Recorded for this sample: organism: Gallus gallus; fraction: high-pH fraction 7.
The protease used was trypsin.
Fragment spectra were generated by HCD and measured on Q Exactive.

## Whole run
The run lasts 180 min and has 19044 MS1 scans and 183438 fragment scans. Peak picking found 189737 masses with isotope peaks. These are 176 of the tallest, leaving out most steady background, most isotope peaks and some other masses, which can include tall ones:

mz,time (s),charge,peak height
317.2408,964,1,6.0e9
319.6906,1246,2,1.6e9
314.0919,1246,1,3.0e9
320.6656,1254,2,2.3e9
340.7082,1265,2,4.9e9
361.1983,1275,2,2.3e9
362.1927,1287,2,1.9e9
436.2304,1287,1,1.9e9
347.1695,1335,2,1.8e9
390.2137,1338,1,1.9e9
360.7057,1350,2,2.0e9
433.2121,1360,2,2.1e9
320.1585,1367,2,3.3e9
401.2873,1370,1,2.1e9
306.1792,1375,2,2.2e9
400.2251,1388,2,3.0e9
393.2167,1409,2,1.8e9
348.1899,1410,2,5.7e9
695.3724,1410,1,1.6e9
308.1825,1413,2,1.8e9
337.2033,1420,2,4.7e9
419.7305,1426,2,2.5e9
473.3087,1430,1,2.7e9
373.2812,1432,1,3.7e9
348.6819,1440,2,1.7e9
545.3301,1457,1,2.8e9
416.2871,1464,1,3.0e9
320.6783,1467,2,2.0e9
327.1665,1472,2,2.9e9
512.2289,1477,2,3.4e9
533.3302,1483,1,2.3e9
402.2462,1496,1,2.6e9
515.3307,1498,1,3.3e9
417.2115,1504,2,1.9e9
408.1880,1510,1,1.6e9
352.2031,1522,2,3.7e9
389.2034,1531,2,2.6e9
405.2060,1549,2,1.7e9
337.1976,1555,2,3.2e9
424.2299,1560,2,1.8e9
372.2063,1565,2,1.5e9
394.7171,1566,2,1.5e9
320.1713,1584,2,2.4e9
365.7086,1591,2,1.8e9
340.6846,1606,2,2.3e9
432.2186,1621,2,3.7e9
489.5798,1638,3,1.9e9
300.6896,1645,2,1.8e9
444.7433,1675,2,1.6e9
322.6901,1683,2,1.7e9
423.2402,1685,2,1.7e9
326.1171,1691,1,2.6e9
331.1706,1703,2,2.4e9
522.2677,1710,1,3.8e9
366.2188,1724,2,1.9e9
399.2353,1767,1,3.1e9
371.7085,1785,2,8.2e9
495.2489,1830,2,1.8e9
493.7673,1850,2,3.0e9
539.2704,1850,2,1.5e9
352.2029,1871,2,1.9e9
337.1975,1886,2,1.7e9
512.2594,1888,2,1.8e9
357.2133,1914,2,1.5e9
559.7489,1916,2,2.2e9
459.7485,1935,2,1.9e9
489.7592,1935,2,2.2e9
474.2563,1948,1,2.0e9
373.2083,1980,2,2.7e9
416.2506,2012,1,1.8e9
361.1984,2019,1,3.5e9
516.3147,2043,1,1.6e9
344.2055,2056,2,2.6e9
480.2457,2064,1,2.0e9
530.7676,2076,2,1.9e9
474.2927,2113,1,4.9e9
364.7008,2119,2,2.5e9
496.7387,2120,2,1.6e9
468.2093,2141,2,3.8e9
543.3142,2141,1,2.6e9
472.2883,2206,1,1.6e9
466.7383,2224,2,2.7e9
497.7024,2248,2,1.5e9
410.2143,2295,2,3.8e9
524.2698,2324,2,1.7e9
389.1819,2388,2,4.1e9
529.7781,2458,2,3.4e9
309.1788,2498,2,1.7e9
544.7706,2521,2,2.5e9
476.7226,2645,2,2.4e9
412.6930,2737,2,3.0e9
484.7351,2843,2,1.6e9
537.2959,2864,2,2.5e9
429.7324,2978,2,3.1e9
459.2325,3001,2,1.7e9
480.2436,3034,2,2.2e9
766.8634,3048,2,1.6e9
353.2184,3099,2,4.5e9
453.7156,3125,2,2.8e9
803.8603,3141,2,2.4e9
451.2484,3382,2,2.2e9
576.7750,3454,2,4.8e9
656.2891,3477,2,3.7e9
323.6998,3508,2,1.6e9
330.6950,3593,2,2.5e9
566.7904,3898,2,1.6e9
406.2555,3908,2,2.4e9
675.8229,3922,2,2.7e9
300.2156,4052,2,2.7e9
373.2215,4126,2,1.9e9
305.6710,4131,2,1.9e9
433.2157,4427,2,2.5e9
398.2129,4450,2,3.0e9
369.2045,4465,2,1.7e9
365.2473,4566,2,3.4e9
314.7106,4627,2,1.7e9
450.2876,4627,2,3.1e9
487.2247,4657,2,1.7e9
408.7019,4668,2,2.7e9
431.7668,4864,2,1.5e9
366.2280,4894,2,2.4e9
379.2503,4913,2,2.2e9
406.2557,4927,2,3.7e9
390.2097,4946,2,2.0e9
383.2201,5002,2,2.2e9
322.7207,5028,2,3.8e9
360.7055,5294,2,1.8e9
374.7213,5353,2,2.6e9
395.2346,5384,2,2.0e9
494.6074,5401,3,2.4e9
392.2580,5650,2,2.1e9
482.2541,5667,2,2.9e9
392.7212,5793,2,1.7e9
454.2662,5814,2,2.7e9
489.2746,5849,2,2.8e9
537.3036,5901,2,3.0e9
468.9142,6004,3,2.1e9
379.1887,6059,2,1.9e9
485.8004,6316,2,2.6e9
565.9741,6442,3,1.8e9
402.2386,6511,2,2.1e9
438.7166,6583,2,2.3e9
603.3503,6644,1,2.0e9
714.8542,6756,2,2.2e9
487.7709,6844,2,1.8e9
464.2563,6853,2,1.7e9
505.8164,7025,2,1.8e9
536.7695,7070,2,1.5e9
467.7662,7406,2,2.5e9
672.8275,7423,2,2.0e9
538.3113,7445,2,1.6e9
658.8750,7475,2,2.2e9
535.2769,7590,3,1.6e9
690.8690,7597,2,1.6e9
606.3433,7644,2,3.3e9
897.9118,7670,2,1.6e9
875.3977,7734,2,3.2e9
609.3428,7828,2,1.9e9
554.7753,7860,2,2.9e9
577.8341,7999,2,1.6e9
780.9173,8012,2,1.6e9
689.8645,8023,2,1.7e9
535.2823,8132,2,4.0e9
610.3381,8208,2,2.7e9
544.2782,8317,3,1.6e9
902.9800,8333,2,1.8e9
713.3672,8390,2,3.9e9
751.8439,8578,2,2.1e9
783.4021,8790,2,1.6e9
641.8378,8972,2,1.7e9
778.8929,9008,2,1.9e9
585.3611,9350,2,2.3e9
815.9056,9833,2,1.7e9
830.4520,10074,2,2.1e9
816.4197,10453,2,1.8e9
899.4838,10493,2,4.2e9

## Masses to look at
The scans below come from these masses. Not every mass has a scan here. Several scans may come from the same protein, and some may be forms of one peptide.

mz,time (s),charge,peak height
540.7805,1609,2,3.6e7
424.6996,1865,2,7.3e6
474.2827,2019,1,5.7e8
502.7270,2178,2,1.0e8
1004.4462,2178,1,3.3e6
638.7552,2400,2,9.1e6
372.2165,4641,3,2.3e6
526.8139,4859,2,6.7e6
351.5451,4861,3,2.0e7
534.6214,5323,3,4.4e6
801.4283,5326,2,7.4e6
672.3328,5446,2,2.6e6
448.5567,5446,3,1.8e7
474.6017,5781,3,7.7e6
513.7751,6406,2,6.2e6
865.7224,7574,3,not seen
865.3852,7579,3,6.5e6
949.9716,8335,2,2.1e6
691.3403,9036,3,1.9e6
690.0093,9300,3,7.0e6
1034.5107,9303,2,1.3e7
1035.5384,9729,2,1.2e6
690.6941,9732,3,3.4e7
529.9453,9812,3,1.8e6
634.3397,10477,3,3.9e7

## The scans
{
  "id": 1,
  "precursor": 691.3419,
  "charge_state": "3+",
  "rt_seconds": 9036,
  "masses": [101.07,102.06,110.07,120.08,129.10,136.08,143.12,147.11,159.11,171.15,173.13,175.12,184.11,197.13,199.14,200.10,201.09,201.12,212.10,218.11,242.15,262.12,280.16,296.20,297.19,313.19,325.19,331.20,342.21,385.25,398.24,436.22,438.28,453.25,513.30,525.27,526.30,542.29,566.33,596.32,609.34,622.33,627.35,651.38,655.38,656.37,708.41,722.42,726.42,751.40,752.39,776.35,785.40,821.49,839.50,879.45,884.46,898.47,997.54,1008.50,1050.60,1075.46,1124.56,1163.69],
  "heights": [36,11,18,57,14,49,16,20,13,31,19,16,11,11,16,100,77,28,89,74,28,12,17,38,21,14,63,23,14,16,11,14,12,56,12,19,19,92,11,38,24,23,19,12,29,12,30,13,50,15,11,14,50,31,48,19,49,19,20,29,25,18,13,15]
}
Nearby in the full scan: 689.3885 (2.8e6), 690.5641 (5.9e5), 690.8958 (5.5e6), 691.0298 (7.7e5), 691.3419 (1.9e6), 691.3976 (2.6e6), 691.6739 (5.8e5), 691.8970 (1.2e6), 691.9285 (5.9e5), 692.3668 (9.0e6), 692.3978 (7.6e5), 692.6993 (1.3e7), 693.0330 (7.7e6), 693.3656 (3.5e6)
Match: VPFESTDNQGIVYTW(kyn)VGR
Confidence: 0.35
Alternatives: another sequence or form, probability 0.65
Fragment matches: imm Q 101.07 | imm E 102.06 | imm F 120.08 | imm Y 136.08 | y1 175.12 | b2 197.13 | y5 622.33 | b7 776.35 | y6 785.40 | y7 884.46 | y8 997.54 | b10 1075.46

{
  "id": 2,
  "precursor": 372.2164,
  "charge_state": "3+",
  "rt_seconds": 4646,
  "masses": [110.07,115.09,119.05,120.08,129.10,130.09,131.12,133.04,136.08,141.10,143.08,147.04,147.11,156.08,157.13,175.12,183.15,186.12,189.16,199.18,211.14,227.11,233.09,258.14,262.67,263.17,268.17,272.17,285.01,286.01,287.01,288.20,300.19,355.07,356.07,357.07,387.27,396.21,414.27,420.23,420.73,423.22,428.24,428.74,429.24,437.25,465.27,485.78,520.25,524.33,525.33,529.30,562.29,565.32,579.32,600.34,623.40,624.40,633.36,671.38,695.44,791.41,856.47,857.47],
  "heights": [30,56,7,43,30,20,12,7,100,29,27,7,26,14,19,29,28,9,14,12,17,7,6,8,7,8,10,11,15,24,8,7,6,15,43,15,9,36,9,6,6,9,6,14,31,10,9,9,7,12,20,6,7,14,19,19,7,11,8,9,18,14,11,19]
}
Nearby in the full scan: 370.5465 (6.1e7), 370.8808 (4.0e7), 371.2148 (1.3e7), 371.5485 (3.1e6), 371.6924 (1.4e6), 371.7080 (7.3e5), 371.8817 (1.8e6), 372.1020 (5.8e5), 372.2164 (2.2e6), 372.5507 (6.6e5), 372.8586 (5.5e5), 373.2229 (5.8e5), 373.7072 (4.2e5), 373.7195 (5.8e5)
Match: PLLPEGHVPR
Confidence: 0.99
Fragment matches: imm H 110.07 | y1 175.12 | a2 183.15 | y3²⁺ 186.12 | b2 211.14 | y2 272.17 | y7²⁺ 396.21 | y5 565.32 | y7 791.41

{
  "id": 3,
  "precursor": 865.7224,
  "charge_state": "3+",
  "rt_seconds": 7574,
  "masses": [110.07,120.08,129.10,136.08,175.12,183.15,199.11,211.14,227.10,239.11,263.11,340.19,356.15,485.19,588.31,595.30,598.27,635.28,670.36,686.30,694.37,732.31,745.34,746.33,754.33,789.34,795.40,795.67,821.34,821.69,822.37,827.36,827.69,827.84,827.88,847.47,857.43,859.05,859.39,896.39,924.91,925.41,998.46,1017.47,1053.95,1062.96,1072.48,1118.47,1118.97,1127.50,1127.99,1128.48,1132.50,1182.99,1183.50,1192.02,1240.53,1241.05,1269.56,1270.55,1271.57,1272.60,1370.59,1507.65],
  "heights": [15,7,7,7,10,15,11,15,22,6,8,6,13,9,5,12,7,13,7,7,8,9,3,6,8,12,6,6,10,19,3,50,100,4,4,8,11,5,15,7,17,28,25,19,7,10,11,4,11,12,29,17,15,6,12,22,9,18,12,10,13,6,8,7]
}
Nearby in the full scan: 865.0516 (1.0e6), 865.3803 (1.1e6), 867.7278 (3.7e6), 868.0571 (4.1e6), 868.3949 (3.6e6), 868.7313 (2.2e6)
Match: LPEEEFGHFHTHDC(cam)YVFLC(cam)R picked at isotope +2
Confidence: 0.99
Fragment matches: imm H 110.07 | imm F 120.08 | imm Y 136.08 | y1 175.12 | a2 183.15 | internal PE-CO 199.11 | b2 211.14 | internal PE 227.10 | internal HT 239.11 | b3 340.19 | internal PEE 356.15 | internal PEEE 485.19 | y4 595.30 | b5 598.27 | y9²⁺ 635.28 | y5 694.37 | b6 745.34 | y11²⁺ 754.33 | y19³⁺ 827.36 | y19³⁺ iso1 827.69 | y12²⁺ 827.88 | y6 857.43 | p-H2O³⁺ 859.05 | p-NH3³⁺ 859.39 | y13²⁺ 896.39 | y14²⁺ 924.91 | y14²⁺ iso1 925.41 | y15²⁺ 998.46 | y7 1017.47 | y16-H2O²⁺ 1053.95 | y16²⁺ 1062.96 | y17-H2O²⁺ 1118.47 | y17-NH3²⁺ 1118.97 | y17²⁺ 1127.50 | y17²⁺ iso1 1127.99 | y8 1132.50 | y18-H2O²⁺ 1182.99 | y18-NH3²⁺ 1183.50 | y18²⁺ 1192.02 | y19²⁺ 1240.53 | y9 1269.56 | y10 1370.59 | y11 1507.65

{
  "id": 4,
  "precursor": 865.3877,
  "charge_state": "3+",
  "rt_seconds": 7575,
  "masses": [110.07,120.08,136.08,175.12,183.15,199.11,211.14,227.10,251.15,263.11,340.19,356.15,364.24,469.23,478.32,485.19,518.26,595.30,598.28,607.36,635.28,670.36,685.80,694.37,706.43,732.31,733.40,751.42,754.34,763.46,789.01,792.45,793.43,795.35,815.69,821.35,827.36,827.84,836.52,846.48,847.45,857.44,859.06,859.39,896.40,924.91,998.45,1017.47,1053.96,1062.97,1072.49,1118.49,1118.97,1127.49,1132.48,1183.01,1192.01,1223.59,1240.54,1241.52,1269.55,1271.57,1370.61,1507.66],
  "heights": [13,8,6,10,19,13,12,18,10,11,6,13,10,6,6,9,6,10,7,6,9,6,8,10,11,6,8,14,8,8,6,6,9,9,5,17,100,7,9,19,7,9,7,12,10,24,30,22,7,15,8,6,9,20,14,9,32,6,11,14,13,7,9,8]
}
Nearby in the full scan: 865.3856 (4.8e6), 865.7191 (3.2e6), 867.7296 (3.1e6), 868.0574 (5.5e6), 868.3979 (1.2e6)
Match: LPEEEFGHFHTHDC(cam)YVFLC(cam)R picked at isotope +1
Confidence: 0.99
Fragment matches: imm H 110.07 | imm F 120.08 | imm Y 136.08 | y1 175.12 | a2 183.15 | internal PE-CO 199.11 | b2 211.14 | internal PE 227.10 | b3 340.19 | internal PEE 356.15 | b4 469.23 | internal PEEE 485.19 | y4 595.30 | b5 598.28 | y9²⁺ 635.28 | y10²⁺ 685.80 | y5 694.37 | y11²⁺ 754.34 | y19³⁺ 827.36 | y6 857.44 | p-H2O³⁺ 859.06 | p-NH3³⁺ 859.39 | y13²⁺ 896.40 | y14²⁺ 924.91 | y15²⁺ 998.45 | y7 1017.47 | y16-H2O²⁺ 1053.96 | y16²⁺ 1062.97 | y17-H2O²⁺ 1118.49 | y17-NH3²⁺ 1118.97 | y17²⁺ 1127.49 | y8 1132.48 | y18-H2O²⁺ 1183.01 | y18²⁺ 1192.01 | y19²⁺ 1240.54 | y9 1269.55 | y10 1370.61 | y11 1507.66

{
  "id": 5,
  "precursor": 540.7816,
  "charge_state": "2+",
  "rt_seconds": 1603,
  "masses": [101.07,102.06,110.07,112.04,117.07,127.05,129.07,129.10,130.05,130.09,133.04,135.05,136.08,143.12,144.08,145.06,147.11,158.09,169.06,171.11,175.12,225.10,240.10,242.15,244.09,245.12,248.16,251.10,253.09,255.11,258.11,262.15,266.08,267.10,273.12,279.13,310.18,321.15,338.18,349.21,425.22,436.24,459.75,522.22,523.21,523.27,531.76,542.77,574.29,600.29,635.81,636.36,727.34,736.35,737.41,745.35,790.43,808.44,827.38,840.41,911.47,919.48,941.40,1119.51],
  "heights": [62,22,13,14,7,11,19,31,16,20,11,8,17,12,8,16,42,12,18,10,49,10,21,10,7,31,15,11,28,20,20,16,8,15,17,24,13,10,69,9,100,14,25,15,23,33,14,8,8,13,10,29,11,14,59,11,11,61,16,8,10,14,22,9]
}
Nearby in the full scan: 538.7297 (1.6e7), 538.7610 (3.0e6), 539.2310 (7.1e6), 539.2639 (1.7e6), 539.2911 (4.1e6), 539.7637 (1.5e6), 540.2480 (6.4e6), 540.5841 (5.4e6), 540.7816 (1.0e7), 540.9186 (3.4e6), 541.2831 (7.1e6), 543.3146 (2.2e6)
Match: GSQATLSSTTK
Confidence: 0.99
Fragment matches: imm Q 101.07 | a2 117.07 | b2-H2O 127.05 | y1-H2O 129.10 | y1-NH3 130.09 | b2 145.06 | y1 147.11 | a3 245.12 | y2 248.16 | b3-H2O 255.11 | b3 273.12 | y3 349.21 | y4 436.24 | y9-H2O²⁺ 459.75 | y5 523.27 | y6 636.36 | y7 737.41 | y8-H2O 790.43 | y8 808.44 | y9-NH3 919.48

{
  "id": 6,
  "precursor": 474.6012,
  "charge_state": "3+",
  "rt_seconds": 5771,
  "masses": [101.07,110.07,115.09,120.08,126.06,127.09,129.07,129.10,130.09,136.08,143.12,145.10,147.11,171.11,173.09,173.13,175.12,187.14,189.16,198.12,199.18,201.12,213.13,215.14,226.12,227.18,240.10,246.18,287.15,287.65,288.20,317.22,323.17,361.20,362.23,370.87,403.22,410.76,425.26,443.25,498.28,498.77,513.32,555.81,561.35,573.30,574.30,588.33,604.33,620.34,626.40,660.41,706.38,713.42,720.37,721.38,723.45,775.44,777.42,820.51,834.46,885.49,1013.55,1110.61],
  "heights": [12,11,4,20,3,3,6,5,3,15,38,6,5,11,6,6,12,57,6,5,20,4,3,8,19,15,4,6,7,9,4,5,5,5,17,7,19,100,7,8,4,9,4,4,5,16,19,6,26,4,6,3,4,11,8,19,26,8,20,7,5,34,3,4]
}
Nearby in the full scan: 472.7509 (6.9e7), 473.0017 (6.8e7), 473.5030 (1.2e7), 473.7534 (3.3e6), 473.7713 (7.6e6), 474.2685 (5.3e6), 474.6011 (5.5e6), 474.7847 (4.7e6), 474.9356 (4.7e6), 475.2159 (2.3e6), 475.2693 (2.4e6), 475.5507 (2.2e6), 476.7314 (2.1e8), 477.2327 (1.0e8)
Match: TIPPQPSLYHIR
Confidence: 0.99
Fragment matches: imm Q 101.07 | imm H 110.07 | imm Y 136.08 | y1 175.12 | a2 187.14 | y3²⁺ 213.13 | b2 215.14 | y2 288.20 | internal PPQ 323.17 | y9³⁺ 370.87 | y10³⁺ 403.22 | y3 425.26 | y7²⁺ 443.25 | y8-H2O²⁺ 498.28 | y8-NH3²⁺ 498.77 | y9²⁺ 555.81 | y4 588.33 | y10²⁺ 604.33 | internal PPQPSL 620.34 | y7 885.49 | y8 1013.55 | y9 1110.61

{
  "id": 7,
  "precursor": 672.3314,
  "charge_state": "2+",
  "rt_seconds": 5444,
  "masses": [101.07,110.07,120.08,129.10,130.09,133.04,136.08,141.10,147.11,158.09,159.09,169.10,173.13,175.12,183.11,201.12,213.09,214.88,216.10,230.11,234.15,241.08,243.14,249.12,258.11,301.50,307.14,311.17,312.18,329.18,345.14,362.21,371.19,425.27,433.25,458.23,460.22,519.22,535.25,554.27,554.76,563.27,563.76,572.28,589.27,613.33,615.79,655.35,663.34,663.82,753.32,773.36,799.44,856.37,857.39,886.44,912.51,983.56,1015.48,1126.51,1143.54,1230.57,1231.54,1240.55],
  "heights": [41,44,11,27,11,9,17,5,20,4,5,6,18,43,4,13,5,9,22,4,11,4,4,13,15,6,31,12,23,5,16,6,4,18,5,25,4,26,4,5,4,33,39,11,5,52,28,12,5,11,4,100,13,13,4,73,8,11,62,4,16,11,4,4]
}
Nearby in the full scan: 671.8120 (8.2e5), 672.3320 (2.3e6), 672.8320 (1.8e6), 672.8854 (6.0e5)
Match: LSQELC(cam)GMLHR
Confidence: 0.99
Fragment matches: imm Q 101.07 | imm H 110.07 | imm C(cam) 133.04 | y1-NH3 158.09 | a2 173.13 | y1 175.12 | b2-H2O 183.11 | b2 201.12 | internal SQ 216.10 | internal QE-CO 230.11 | internal EL 243.14 | internal QE 258.11 | b3-H2O 311.17 | y2 312.18 | b3 329.18 | internal SQE 345.14 | internal QEL 371.19 | y3 425.27 | b4 458.23 | y9-H2O²⁺ 563.27 | y9-NH3²⁺ 563.76 | y9²⁺ 572.28 | y5 613.33 | y10²⁺ 615.79 | p-NH3²⁺ 663.82 | y6 773.36 | y7 886.44 | y8 1015.48 | y9-NH3 1126.51 | y9 1143.54 | y10 1230.57

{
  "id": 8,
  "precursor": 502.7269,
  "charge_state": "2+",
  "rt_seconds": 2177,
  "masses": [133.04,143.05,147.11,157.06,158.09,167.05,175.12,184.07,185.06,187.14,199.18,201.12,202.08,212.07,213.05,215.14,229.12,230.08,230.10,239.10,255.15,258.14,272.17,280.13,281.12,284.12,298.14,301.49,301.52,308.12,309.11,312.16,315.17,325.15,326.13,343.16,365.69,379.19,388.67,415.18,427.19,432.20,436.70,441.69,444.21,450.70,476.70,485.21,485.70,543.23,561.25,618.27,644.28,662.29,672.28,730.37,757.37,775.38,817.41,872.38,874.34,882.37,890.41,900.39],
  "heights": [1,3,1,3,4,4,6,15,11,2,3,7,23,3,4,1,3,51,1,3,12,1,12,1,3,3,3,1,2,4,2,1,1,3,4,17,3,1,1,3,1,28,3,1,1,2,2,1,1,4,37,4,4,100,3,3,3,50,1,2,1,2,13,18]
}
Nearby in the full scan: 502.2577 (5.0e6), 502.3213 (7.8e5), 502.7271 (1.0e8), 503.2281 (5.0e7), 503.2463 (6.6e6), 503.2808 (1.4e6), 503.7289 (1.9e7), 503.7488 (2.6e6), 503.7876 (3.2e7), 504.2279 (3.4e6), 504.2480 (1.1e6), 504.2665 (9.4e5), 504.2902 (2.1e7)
Match: NDLTEC(cam)PR
Confidence: 0.99
Fragment matches: imm C(cam) 133.04 | y1-NH3 158.09 | y1 175.12 | internal LT-CO 187.14 | internal DL-CO 201.12 | a2 202.08 | b2-H2O 212.07 | b2-NH3 213.05 | internal LT 215.14 | internal DL 229.12 | b2 230.08 | y2-NH3 255.15 | y2 272.17 | a3 315.17 | b3-H2O 325.15 | b3-NH3 326.13 | b3 343.16 | y6-H2O²⁺ 379.19 | y3-NH3 415.18 | b4-NH3 427.19 | y3 432.20 | y7-H2O²⁺ 436.70 | b4 444.21 | y4-H2O 543.23 | y4 561.25 | y5-H2O 644.28 | y5 662.29 | y6-H2O 757.37 | y6 775.38 | y7 890.41

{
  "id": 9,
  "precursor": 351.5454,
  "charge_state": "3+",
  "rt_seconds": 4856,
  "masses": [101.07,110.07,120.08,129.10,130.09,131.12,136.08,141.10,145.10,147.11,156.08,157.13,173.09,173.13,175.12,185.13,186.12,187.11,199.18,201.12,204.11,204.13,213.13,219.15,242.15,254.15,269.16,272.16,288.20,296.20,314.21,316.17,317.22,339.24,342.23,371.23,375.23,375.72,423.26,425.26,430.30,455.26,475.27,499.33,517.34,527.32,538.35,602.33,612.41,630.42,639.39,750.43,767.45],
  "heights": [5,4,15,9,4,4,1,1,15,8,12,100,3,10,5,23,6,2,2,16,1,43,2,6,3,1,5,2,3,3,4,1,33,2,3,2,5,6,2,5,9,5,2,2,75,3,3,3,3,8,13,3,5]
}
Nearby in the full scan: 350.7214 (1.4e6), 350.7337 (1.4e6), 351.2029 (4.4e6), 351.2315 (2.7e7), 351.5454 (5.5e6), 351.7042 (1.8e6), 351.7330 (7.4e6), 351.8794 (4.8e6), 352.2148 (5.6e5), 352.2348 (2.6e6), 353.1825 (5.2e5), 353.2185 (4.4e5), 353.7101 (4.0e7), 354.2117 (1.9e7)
Match: TALQTLHLR
Confidence: 0.90
Fragment matches: imm Q 101.07 | imm H 110.07 | a2 145.10 | b2 173.09 | y1 175.12 | y3²⁺ 213.13 | y2 288.20 | y6-H2O²⁺ 375.23 | y6-NH3²⁺ 375.72 | y3 425.26 | y4 538.35 | y5 639.39 | y6-NH3 750.43 | y6 767.45

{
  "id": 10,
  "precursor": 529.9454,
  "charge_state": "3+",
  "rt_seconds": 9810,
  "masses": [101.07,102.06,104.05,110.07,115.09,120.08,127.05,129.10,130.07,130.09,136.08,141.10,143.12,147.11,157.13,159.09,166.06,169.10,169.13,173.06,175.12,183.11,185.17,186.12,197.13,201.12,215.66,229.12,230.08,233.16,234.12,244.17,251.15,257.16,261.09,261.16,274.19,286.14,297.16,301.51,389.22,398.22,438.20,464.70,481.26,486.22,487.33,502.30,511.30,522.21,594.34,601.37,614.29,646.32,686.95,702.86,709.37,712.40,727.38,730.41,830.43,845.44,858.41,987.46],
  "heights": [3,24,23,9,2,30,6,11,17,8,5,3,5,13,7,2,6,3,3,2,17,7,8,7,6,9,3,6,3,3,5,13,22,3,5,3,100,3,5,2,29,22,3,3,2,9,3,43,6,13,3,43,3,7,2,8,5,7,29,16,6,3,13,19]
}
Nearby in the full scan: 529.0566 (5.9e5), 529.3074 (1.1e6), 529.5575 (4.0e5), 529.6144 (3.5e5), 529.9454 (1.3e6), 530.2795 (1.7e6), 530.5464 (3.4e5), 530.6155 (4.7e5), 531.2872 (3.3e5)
Match: IHFLTDMEVLDVR
Confidence: 0.99
Fragment matches: imm E 102.06 | imm M 104.05 | imm H 110.07 | imm F 120.08 | y1 175.12 | internal EV-CO 201.12 | internal EV 229.12 | internal FL-CO 233.16 | b2 251.15 | y2-NH3 257.16 | internal ME 261.09 | internal FL 261.16 | y2 274.19 | y3 389.22 | b3 398.22 | y4 502.30 | b4 511.30 | b5-H2O 594.34 | y5 601.37 | b6-H2O 709.37 | y6-H2O 712.40 | b6 727.38 | y6 730.41 | a7 830.43 | b7 858.41 | b8 987.46

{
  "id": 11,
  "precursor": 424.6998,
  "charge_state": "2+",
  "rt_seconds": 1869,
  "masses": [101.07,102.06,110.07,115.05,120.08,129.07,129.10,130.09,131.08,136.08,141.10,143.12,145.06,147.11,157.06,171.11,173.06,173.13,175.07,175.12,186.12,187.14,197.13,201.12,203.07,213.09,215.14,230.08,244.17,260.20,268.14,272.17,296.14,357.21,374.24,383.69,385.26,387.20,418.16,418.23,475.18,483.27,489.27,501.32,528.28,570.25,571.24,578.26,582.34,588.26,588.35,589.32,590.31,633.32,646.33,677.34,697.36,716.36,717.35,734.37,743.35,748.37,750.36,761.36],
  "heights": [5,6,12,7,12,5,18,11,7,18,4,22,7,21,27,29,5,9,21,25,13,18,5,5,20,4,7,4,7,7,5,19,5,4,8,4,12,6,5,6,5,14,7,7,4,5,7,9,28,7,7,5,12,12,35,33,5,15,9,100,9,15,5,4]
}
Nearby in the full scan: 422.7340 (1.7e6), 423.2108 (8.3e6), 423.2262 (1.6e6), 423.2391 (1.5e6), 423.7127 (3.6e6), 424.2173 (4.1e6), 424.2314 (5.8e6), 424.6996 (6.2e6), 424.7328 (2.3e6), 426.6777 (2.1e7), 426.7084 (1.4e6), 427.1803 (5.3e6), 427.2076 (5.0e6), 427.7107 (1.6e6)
Match: SDGGM(ox)LPR
Confidence: 0.99
Fragment matches: a2 175.07 | y1 175.12 | b2 203.07 | y2 272.17 | y3 385.26 | y6-CH4SO 582.34 | y6 646.33 | y7-CH4SO 697.36 | y7-H2O 743.35 | y7 761.36

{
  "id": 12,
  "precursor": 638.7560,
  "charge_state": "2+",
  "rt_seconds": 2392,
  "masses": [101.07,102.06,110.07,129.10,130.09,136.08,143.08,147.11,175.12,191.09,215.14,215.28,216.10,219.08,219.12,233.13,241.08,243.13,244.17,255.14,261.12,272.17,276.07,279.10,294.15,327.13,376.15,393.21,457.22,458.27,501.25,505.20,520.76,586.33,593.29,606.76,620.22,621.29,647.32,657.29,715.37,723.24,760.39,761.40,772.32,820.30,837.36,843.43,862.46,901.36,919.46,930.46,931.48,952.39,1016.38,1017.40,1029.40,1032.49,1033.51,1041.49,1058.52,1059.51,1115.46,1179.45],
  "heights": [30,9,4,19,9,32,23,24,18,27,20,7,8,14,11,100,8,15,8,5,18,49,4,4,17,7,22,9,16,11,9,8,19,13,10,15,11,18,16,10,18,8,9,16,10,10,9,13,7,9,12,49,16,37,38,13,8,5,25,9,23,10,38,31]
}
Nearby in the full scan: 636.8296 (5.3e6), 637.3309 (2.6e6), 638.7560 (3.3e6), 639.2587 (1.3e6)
Match: PYDEDAEYM(ox)K
Confidence: 0.99
Fragment matches: imm E 102.06 | y1-H2O 129.10 | y1-NH3 130.09 | imm Y 136.08 | y1 147.11 | a2 233.13 | b2 261.12 | y2 294.15 | b3 376.15 | y3-CH4SO 393.21 | y3 457.22 | b4 505.20 | y5-CH4SO 593.29 | p-CH4SO²⁺ 606.76 | b5 620.22 | y5 657.29 | y6 772.32 | b7 820.30 | y7-CH4SO 837.36 | y7 901.36 | y8-CH4SO 952.39 | y8 1016.38 | y9-CH4SO 1115.46 | y9 1179.45

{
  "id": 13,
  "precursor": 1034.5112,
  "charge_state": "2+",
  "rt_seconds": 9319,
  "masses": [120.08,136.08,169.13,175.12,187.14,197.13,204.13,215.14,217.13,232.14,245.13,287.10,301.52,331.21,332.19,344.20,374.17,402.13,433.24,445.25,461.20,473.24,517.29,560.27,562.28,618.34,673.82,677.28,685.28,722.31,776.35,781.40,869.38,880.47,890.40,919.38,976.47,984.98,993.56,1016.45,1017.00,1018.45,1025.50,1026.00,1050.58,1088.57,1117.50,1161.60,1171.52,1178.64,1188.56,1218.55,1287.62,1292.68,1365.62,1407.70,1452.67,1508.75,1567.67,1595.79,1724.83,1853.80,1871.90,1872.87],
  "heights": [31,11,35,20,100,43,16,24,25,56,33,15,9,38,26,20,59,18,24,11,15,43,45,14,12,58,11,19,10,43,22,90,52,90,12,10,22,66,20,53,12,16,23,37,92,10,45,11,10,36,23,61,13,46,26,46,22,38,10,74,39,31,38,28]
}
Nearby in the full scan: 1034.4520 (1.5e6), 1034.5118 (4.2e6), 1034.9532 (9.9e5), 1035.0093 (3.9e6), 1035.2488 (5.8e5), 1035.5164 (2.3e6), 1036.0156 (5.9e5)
Match: VPFESTDNQGIVYTWVGR
Confidence: 0.99
Fragment matches: imm F 120.08 | imm Y 136.08 | a2 169.13 | y1 175.12 | b2 197.13 | internal PF-CO 217.13 | y2 232.14 | internal PF 245.13 | y3 331.21 | b3 344.20 | internal PFE 374.17 | internal GIVY 433.24 | a4 445.25 | internal PFES 461.20 | b4 473.24 | y4 517.29 | b5 560.27 | y5 618.34 | internal PFESTD 677.28 | b7 776.35 | y6 781.40 | y7 880.47 | y17-NH3²⁺ 976.47 | y17²⁺ 984.98 | y8 993.56 | b9 1018.45 | p-NH3²⁺ 1026.00 | y9 1050.58 | y10-NH3 1161.60 | b11-NH3 1171.52 | y10 1178.64 | b11 1188.56 | b12 1287.62 | y11 1292.68 | y12 1407.70 | y13 1508.75 | y14 1595.79 | y15 1724.83 | y16 1871.90

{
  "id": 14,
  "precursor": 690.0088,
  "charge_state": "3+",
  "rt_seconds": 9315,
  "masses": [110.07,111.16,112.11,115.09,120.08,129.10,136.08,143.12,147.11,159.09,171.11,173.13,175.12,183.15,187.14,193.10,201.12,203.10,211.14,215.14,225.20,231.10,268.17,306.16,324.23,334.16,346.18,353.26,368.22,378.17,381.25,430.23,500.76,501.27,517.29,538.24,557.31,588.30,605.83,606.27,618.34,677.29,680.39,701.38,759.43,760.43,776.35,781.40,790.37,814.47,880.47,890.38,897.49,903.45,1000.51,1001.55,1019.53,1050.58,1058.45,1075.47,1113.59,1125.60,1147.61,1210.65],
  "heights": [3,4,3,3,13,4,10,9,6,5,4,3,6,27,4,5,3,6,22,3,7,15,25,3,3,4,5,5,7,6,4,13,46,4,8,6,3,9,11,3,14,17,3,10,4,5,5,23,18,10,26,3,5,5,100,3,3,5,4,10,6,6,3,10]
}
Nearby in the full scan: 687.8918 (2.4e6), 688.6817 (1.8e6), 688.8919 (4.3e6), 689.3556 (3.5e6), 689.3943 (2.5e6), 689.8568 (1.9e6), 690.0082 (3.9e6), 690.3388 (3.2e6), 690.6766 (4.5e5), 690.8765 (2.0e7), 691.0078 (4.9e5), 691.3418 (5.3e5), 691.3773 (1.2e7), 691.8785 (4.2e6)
Same neutral mass as scan 13, in a different charge state and at about the same time. The peaks in common include that scan's b7, y1, y4, y5, y6, y7 and y9.
Match: VPFESTDNQGIVYTWVGR
Confidence: 0.99
Fragment matches: imm F 120.08 | imm Y 136.08 | imm W 159.09 | y1 175.12 | y4 517.29 | y5 618.34 | b7 776.35 | y6 781.40 | y7 880.47 | b8 890.38 | y9 1050.58 | b10-NH3 1058.45 | b10 1075.47

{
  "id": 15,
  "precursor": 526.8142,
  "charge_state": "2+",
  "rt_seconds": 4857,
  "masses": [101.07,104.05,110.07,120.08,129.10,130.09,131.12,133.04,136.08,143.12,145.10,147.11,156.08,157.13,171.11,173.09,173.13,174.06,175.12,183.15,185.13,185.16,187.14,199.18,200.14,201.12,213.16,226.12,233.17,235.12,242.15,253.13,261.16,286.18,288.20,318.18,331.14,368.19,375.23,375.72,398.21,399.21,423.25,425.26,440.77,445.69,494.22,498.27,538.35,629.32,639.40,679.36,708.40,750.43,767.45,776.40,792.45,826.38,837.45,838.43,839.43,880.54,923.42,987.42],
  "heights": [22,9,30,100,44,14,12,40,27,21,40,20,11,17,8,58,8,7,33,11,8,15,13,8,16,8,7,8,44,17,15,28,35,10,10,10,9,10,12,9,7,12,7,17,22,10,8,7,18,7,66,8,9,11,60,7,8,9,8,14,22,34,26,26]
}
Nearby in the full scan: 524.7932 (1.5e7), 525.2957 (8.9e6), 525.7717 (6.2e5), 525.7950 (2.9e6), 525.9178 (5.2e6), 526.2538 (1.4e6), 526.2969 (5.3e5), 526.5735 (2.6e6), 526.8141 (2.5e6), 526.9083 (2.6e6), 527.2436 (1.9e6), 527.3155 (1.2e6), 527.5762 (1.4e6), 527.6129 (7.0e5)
The same neutral mass as scan 9, at another charge and at about the same time. Shared peaks include scan 9's b2, y1, y2, y3, y4, y5 and y6.
Match: TALQTLHLR
Confidence: 0.99
Fragment matches: imm Q 101.07 | imm H 110.07 | a2 145.10 | b2 173.09 | y1 175.12 | b3 286.18 | y2 288.20 | y6-H2O²⁺ 375.23 | y6-NH3²⁺ 375.72 | y3 425.26 | y7²⁺ 440.77 | y4 538.35 | y5 639.40 | y6-NH3 750.43 | y6 767.45 | y7 880.54

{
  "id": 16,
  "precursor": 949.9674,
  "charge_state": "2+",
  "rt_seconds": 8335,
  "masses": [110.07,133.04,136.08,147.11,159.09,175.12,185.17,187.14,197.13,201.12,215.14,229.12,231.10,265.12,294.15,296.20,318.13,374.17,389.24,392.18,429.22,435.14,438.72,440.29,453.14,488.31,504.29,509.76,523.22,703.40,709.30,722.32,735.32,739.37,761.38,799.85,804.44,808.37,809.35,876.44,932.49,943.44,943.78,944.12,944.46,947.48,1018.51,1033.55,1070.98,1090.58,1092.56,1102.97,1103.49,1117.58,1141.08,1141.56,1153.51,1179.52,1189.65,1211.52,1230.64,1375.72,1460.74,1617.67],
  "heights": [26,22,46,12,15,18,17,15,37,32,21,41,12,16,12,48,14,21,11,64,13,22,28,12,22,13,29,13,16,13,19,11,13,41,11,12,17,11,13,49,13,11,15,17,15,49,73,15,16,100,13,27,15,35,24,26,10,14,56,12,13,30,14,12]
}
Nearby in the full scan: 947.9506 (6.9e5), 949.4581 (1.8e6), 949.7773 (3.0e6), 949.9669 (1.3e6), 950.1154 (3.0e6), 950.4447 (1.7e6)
Match: EVYMWVGTQTSQVEIK picked at isotope +1
Confidence: 0.90
Fragment matches: imm Y 136.08 | y1 147.11 | imm W 159.09 | a2 201.12 | b2 229.12 | b3-H2O 374.17 | y3 389.24 | b3 392.18 | y4 488.31 | b4 523.22 | y6 703.40 | b5 709.30 | y7 804.44 | b6 808.37 | y15-NH3²⁺ 876.44 | y8 932.49 | y9 1033.55 | y10 1090.58 | y11 1189.65 | y12 1375.72

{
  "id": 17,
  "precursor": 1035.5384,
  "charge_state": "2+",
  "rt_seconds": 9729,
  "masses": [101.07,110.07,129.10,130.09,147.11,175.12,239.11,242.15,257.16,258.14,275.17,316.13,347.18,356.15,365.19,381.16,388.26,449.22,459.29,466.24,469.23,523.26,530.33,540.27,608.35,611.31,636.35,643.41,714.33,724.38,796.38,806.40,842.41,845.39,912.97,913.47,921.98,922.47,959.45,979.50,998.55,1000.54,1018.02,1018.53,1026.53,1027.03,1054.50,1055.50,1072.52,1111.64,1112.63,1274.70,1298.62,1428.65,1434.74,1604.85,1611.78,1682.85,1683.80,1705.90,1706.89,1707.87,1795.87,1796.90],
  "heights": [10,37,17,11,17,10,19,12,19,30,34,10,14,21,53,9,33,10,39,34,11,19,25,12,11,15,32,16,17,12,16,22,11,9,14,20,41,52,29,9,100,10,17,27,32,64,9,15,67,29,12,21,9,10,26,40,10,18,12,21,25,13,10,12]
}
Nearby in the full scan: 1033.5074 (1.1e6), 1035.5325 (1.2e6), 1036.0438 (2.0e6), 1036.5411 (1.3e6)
Match: LNHTGLC(cam)YLPEELAALQK
Confidence: 0.99
Fragment matches: imm Q 101.07 | imm H 110.07 | y1-H2O 129.10 | y1-NH3 130.09 | y1 147.11 | internal HT 239.11 | internal LQ 242.15 | y2-H2O 257.16 | y2-NH3 258.14 | y2 275.17 | b3-H2O 347.18 | internal PEE 356.15 | b3 365.19 | y3 388.26 | b4-NH3 449.22 | y4 459.29 | b4 466.24 | internal LPEE 469.23 | b5 523.26 | y5 530.33 | internal PEELA 540.27 | internal PEELAA 611.31 | b6 636.35 | y6 643.41 | b12²⁺ 714.33 | b7 796.38 | b14²⁺ 806.40 | y16-H2O²⁺ 912.97 | y16-NH3²⁺ 913.47 | y16²⁺ 921.98 | y16²⁺ iso1 922.47 | b8 959.45 | y9 998.55 | p-H2O²⁺ 1026.53 | p-NH3²⁺ 1027.03 | b9-NH3 1055.50 | b9 1072.52 | y10 1111.64 | y11 1274.70 | b11 1298.62 | y12 1434.74 | y14 1604.85 | b14 1611.78 | b15 1682.85 | y15 1705.90 | y15 iso1 1706.89

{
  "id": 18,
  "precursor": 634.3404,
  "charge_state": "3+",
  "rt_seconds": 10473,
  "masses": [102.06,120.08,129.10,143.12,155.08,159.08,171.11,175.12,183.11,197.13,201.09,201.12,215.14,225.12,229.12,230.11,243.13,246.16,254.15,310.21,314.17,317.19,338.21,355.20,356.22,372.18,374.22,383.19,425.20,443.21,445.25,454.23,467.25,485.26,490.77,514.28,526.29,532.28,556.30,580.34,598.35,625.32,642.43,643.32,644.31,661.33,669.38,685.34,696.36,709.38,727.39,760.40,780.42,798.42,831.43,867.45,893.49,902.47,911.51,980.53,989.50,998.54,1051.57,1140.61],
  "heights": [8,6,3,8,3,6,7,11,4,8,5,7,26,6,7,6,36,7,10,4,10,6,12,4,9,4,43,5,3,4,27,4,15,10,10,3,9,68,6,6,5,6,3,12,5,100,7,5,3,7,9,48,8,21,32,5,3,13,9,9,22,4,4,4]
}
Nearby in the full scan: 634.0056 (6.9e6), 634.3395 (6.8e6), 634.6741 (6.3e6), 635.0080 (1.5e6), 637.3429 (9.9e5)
Match: no reliable match

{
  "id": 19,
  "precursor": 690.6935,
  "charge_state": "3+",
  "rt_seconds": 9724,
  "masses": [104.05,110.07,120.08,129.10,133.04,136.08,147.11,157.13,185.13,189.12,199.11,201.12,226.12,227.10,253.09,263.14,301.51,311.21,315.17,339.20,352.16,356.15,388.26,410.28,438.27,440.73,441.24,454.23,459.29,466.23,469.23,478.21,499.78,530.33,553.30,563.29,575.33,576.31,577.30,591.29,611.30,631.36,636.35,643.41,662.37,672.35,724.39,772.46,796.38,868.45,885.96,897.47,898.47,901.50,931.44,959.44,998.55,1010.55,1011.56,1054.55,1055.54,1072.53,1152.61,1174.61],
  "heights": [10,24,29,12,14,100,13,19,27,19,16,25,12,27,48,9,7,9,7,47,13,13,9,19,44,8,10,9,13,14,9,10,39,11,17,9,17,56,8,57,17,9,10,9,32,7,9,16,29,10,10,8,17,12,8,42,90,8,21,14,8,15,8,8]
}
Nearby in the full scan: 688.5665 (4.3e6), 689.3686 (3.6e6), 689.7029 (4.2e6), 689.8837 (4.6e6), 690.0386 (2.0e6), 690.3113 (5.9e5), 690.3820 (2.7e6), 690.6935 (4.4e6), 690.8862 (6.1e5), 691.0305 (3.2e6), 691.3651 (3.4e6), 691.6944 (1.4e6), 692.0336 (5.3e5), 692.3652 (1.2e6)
The same neutral mass as scan 17, at another charge and at about the same time. Shared peaks include that scan's b8, b9, y1, y3, y4, y5, y6 and y9.
Match: LNHTGLC(cam)YLPEELAALQK
Confidence: 0.99
Fragment matches: imm H 110.07 | y1-H2O 129.10 | imm C(cam) 133.04 | imm Y 136.08 | y1 147.11 | internal PEE 356.15 | y3 388.26 | y4 459.29 | internal LPEE 469.23 | y9²⁺ 499.78 | y5 530.33 | internal PEELAA 611.30 | b6 636.35 | y6 643.41 | y7 772.46 | b7 796.38 | y8 901.50 | a8 931.44 | b8 959.44 | y9 998.55 | b9 1072.53

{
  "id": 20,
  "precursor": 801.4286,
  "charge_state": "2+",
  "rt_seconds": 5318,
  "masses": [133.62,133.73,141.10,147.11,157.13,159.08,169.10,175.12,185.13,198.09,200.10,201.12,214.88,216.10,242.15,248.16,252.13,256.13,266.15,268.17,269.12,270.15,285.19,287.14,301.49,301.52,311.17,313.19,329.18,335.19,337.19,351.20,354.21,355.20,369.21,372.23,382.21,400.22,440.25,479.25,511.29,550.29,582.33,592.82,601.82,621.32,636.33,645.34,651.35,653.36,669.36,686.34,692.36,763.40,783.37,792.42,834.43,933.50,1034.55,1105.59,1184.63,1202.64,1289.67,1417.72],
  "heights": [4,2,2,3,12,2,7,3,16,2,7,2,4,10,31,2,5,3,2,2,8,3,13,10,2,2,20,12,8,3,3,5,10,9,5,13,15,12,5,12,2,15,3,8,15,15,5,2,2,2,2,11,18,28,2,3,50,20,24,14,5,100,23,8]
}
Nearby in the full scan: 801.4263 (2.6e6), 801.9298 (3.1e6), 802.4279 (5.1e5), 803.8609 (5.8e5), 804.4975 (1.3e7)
Match: LAGASPATVAAAAAGSSTK
Confidence: 0.99
Fragment matches: internal PA-CO 141.10 | y1 147.11 | a2 157.13 | internal AS 159.08 | internal PA 169.10 | b2 185.13 | internal GAS-H2O 198.09 | internal AGA 200.10 | internal TV 201.12 | internal GAS 216.10 | b3 242.15 | y2 248.16 | internal PAT-H2O 252.13 | internal ASP 256.13 | internal PAT 270.15 | a4 285.19 | internal AGAS 287.14 | b4 313.19 | y3 335.19 | internal PATV 369.21 | a5 372.23 | b5-H2O 382.21 | b5 400.22 | internal PATVA 440.25 | y5 479.25 | internal PATVAA 511.29 | y6 550.29 | y14-H2O²⁺ 592.82 | y14²⁺ 601.82 | y7 621.32 | y15-H2O²⁺ 636.33 | y15²⁺ 645.34 | b8-H2O 651.35 | b8 669.36 | y8 692.36 | y9 763.40 | p-H2O²⁺ 792.42 | y10 834.43 | y11 933.50 | y12 1034.55 | y13 1105.59 | y14-H2O 1184.63 | y14 1202.64 | y15 1289.67 | y17 1417.72

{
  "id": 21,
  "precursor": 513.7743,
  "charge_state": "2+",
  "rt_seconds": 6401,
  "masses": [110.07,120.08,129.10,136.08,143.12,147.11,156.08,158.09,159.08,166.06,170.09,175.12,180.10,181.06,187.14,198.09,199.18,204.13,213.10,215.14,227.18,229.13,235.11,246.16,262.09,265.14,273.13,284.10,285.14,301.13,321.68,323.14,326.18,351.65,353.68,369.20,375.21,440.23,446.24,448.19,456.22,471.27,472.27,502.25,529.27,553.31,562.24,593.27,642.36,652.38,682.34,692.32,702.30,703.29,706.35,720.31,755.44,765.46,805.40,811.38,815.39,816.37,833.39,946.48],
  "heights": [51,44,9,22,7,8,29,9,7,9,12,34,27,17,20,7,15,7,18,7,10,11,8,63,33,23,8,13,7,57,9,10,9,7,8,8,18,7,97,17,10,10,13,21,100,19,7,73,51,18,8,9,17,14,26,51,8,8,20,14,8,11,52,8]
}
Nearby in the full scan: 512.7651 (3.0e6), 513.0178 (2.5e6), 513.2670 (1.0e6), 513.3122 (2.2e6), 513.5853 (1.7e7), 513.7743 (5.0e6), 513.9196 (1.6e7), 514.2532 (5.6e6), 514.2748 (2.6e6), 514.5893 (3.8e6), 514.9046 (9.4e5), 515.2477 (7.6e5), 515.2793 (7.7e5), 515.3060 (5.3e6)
Match: NM(ox)LVLNLGH
Confidence: 0.90
Fragment matches: imm H 110.07 | y1 156.08 | b2-CH4SO 198.09 | y2 213.10 | b2 262.09 | y3 326.18 | y4 440.23 | y5 553.31 | y6 652.38 | y7 765.46

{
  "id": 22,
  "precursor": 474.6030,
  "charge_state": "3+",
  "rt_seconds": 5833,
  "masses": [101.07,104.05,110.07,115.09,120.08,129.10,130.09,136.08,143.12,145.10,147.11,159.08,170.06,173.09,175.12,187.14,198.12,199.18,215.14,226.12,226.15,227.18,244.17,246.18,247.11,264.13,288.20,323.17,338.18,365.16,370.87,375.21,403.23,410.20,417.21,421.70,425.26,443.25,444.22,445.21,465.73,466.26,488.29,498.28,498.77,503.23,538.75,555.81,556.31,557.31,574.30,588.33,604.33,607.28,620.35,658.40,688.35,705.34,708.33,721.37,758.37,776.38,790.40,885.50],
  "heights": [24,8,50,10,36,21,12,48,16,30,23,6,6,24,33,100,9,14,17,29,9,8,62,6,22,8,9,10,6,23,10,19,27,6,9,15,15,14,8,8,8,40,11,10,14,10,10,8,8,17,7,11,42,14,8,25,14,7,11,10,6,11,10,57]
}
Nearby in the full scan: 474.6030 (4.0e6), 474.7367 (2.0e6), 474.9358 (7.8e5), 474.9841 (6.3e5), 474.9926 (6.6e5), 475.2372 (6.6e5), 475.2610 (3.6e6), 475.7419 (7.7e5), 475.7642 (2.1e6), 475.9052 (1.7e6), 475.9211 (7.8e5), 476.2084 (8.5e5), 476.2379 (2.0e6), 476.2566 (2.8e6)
Same precursor as scan 6. Shared peaks include that scan's y3, y4, y7, y7²⁺, y9²⁺, y9³⁺, y10²⁺ and y10³⁺.
Match: TIPPQPSLYHIR
Confidence: 0.99
Fragment matches: imm Q 101.07 | imm H 110.07 | imm Y 136.08 | y1 175.12 | a2 187.14 | b2 215.14 | y2 288.20 | internal PPQ 323.17 | y9³⁺ 370.87 | y10³⁺ 403.23 | y3 425.26 | y7²⁺ 443.25 | y8-H2O²⁺ 498.28 | y8-NH3²⁺ 498.77 | y9²⁺ 555.81 | y4 588.33 | y10²⁺ 604.33 | y7 885.50

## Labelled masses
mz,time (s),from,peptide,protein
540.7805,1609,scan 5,GSQATLSSTTK,Protein flightless-1 homolog (Q5ZLR0)
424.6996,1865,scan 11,SDGGM(ox)LPR,MRPS18A
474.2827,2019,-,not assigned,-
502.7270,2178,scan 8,NDLTEC(cam)PR,Protein flightless-1 homolog (Q5ZLR0)
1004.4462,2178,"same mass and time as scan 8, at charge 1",NDLTEC(cam)PR,Protein flightless-1 homolog (Q5ZLR0)
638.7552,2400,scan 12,PYDEDAEYM(ox)K,Protein flightless-1 homolog (Q5ZLR0)
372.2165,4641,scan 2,PLLPEGHVPR,MRPS18A
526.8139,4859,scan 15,TALQTLHLR,Protein flightless-1 homolog (Q5ZLR0)
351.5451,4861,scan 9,TALQTLHLR,Protein flightless-1 homolog (Q5ZLR0)
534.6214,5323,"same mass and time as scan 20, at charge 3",LAGASPATVAAAAAGSSTK,Protein flightless-1 homolog (Q5ZLR0)
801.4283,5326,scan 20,LAGASPATVAAAAAGSSTK,Protein flightless-1 homolog (Q5ZLR0)
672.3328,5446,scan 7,LSQELC(cam)GMLHR,Protein flightless-1 homolog (Q5ZLR0)
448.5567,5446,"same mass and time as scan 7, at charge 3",LSQELC(cam)GMLHR,Protein flightless-1 homolog (Q5ZLR0)
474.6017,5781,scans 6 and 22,TIPPQPSLYHIR,Protein flightless-1 homolog (Q5ZLR0)
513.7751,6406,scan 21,NM(ox)LVLNLGH,Protein flightless-1 homolog (Q5ZLR0)
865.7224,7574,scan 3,LPEEEFGHFHTHDC(cam)YVFLC(cam)R picked at isotope +2,Protein flightless-1 homolog (Q5ZLR0)
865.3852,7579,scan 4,LPEEEFGHFHTHDC(cam)YVFLC(cam)R picked at isotope +1,Protein flightless-1 homolog (Q5ZLR0)
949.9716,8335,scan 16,EVYMWVGTQTSQVEIK picked at isotope +1,Protein flightless-1 homolog (Q5ZLR0)
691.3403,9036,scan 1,VPFESTDNQGIVYTW(kyn)VGR (only a guess),"Protein flightless-1 homolog (Q5ZLR0), if the peptide is right"
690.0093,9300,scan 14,VPFESTDNQGIVYTWVGR,Protein flightless-1 homolog (Q5ZLR0)
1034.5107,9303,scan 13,VPFESTDNQGIVYTWVGR,Protein flightless-1 homolog (Q5ZLR0)
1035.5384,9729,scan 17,LNHTGLC(cam)YLPEELAALQK,Protein flightless-1 homolog (Q5ZLR0)
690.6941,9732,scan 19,LNHTGLC(cam)YLPEELAALQK,Protein flightless-1 homolog (Q5ZLR0)
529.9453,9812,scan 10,IHFLTDMEVLDVR,Protein flightless-1 homolog (Q5ZLR0)
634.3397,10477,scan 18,not assigned,-

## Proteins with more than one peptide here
- Scans 2 and 11: 2 peptides of Large ribosomal subunit protein mL66 (MRPS18A, A0A8V0ZAJ8). These scans cover residues 151-158 and 189-198 of its 251 residues.
- Scans 3, 4, 5, 6, 7, 8, 9, 10, 12, 13, 14, 15, 16, 17, 19, 20, 21 and 22: 13 peptides of Protein flightless-1 homolog (RCJMB04_5c11, Q5ZLR0). These scans cover residues 40-57, 114-121, 128-136, 198-206, 359-371, 402-420, 660-670, 802-812, 919-938, 1045-1056, 1086-1103, 1149-1158 and 1199-1214 of its 1265 residues. Scan 1 may belong here too.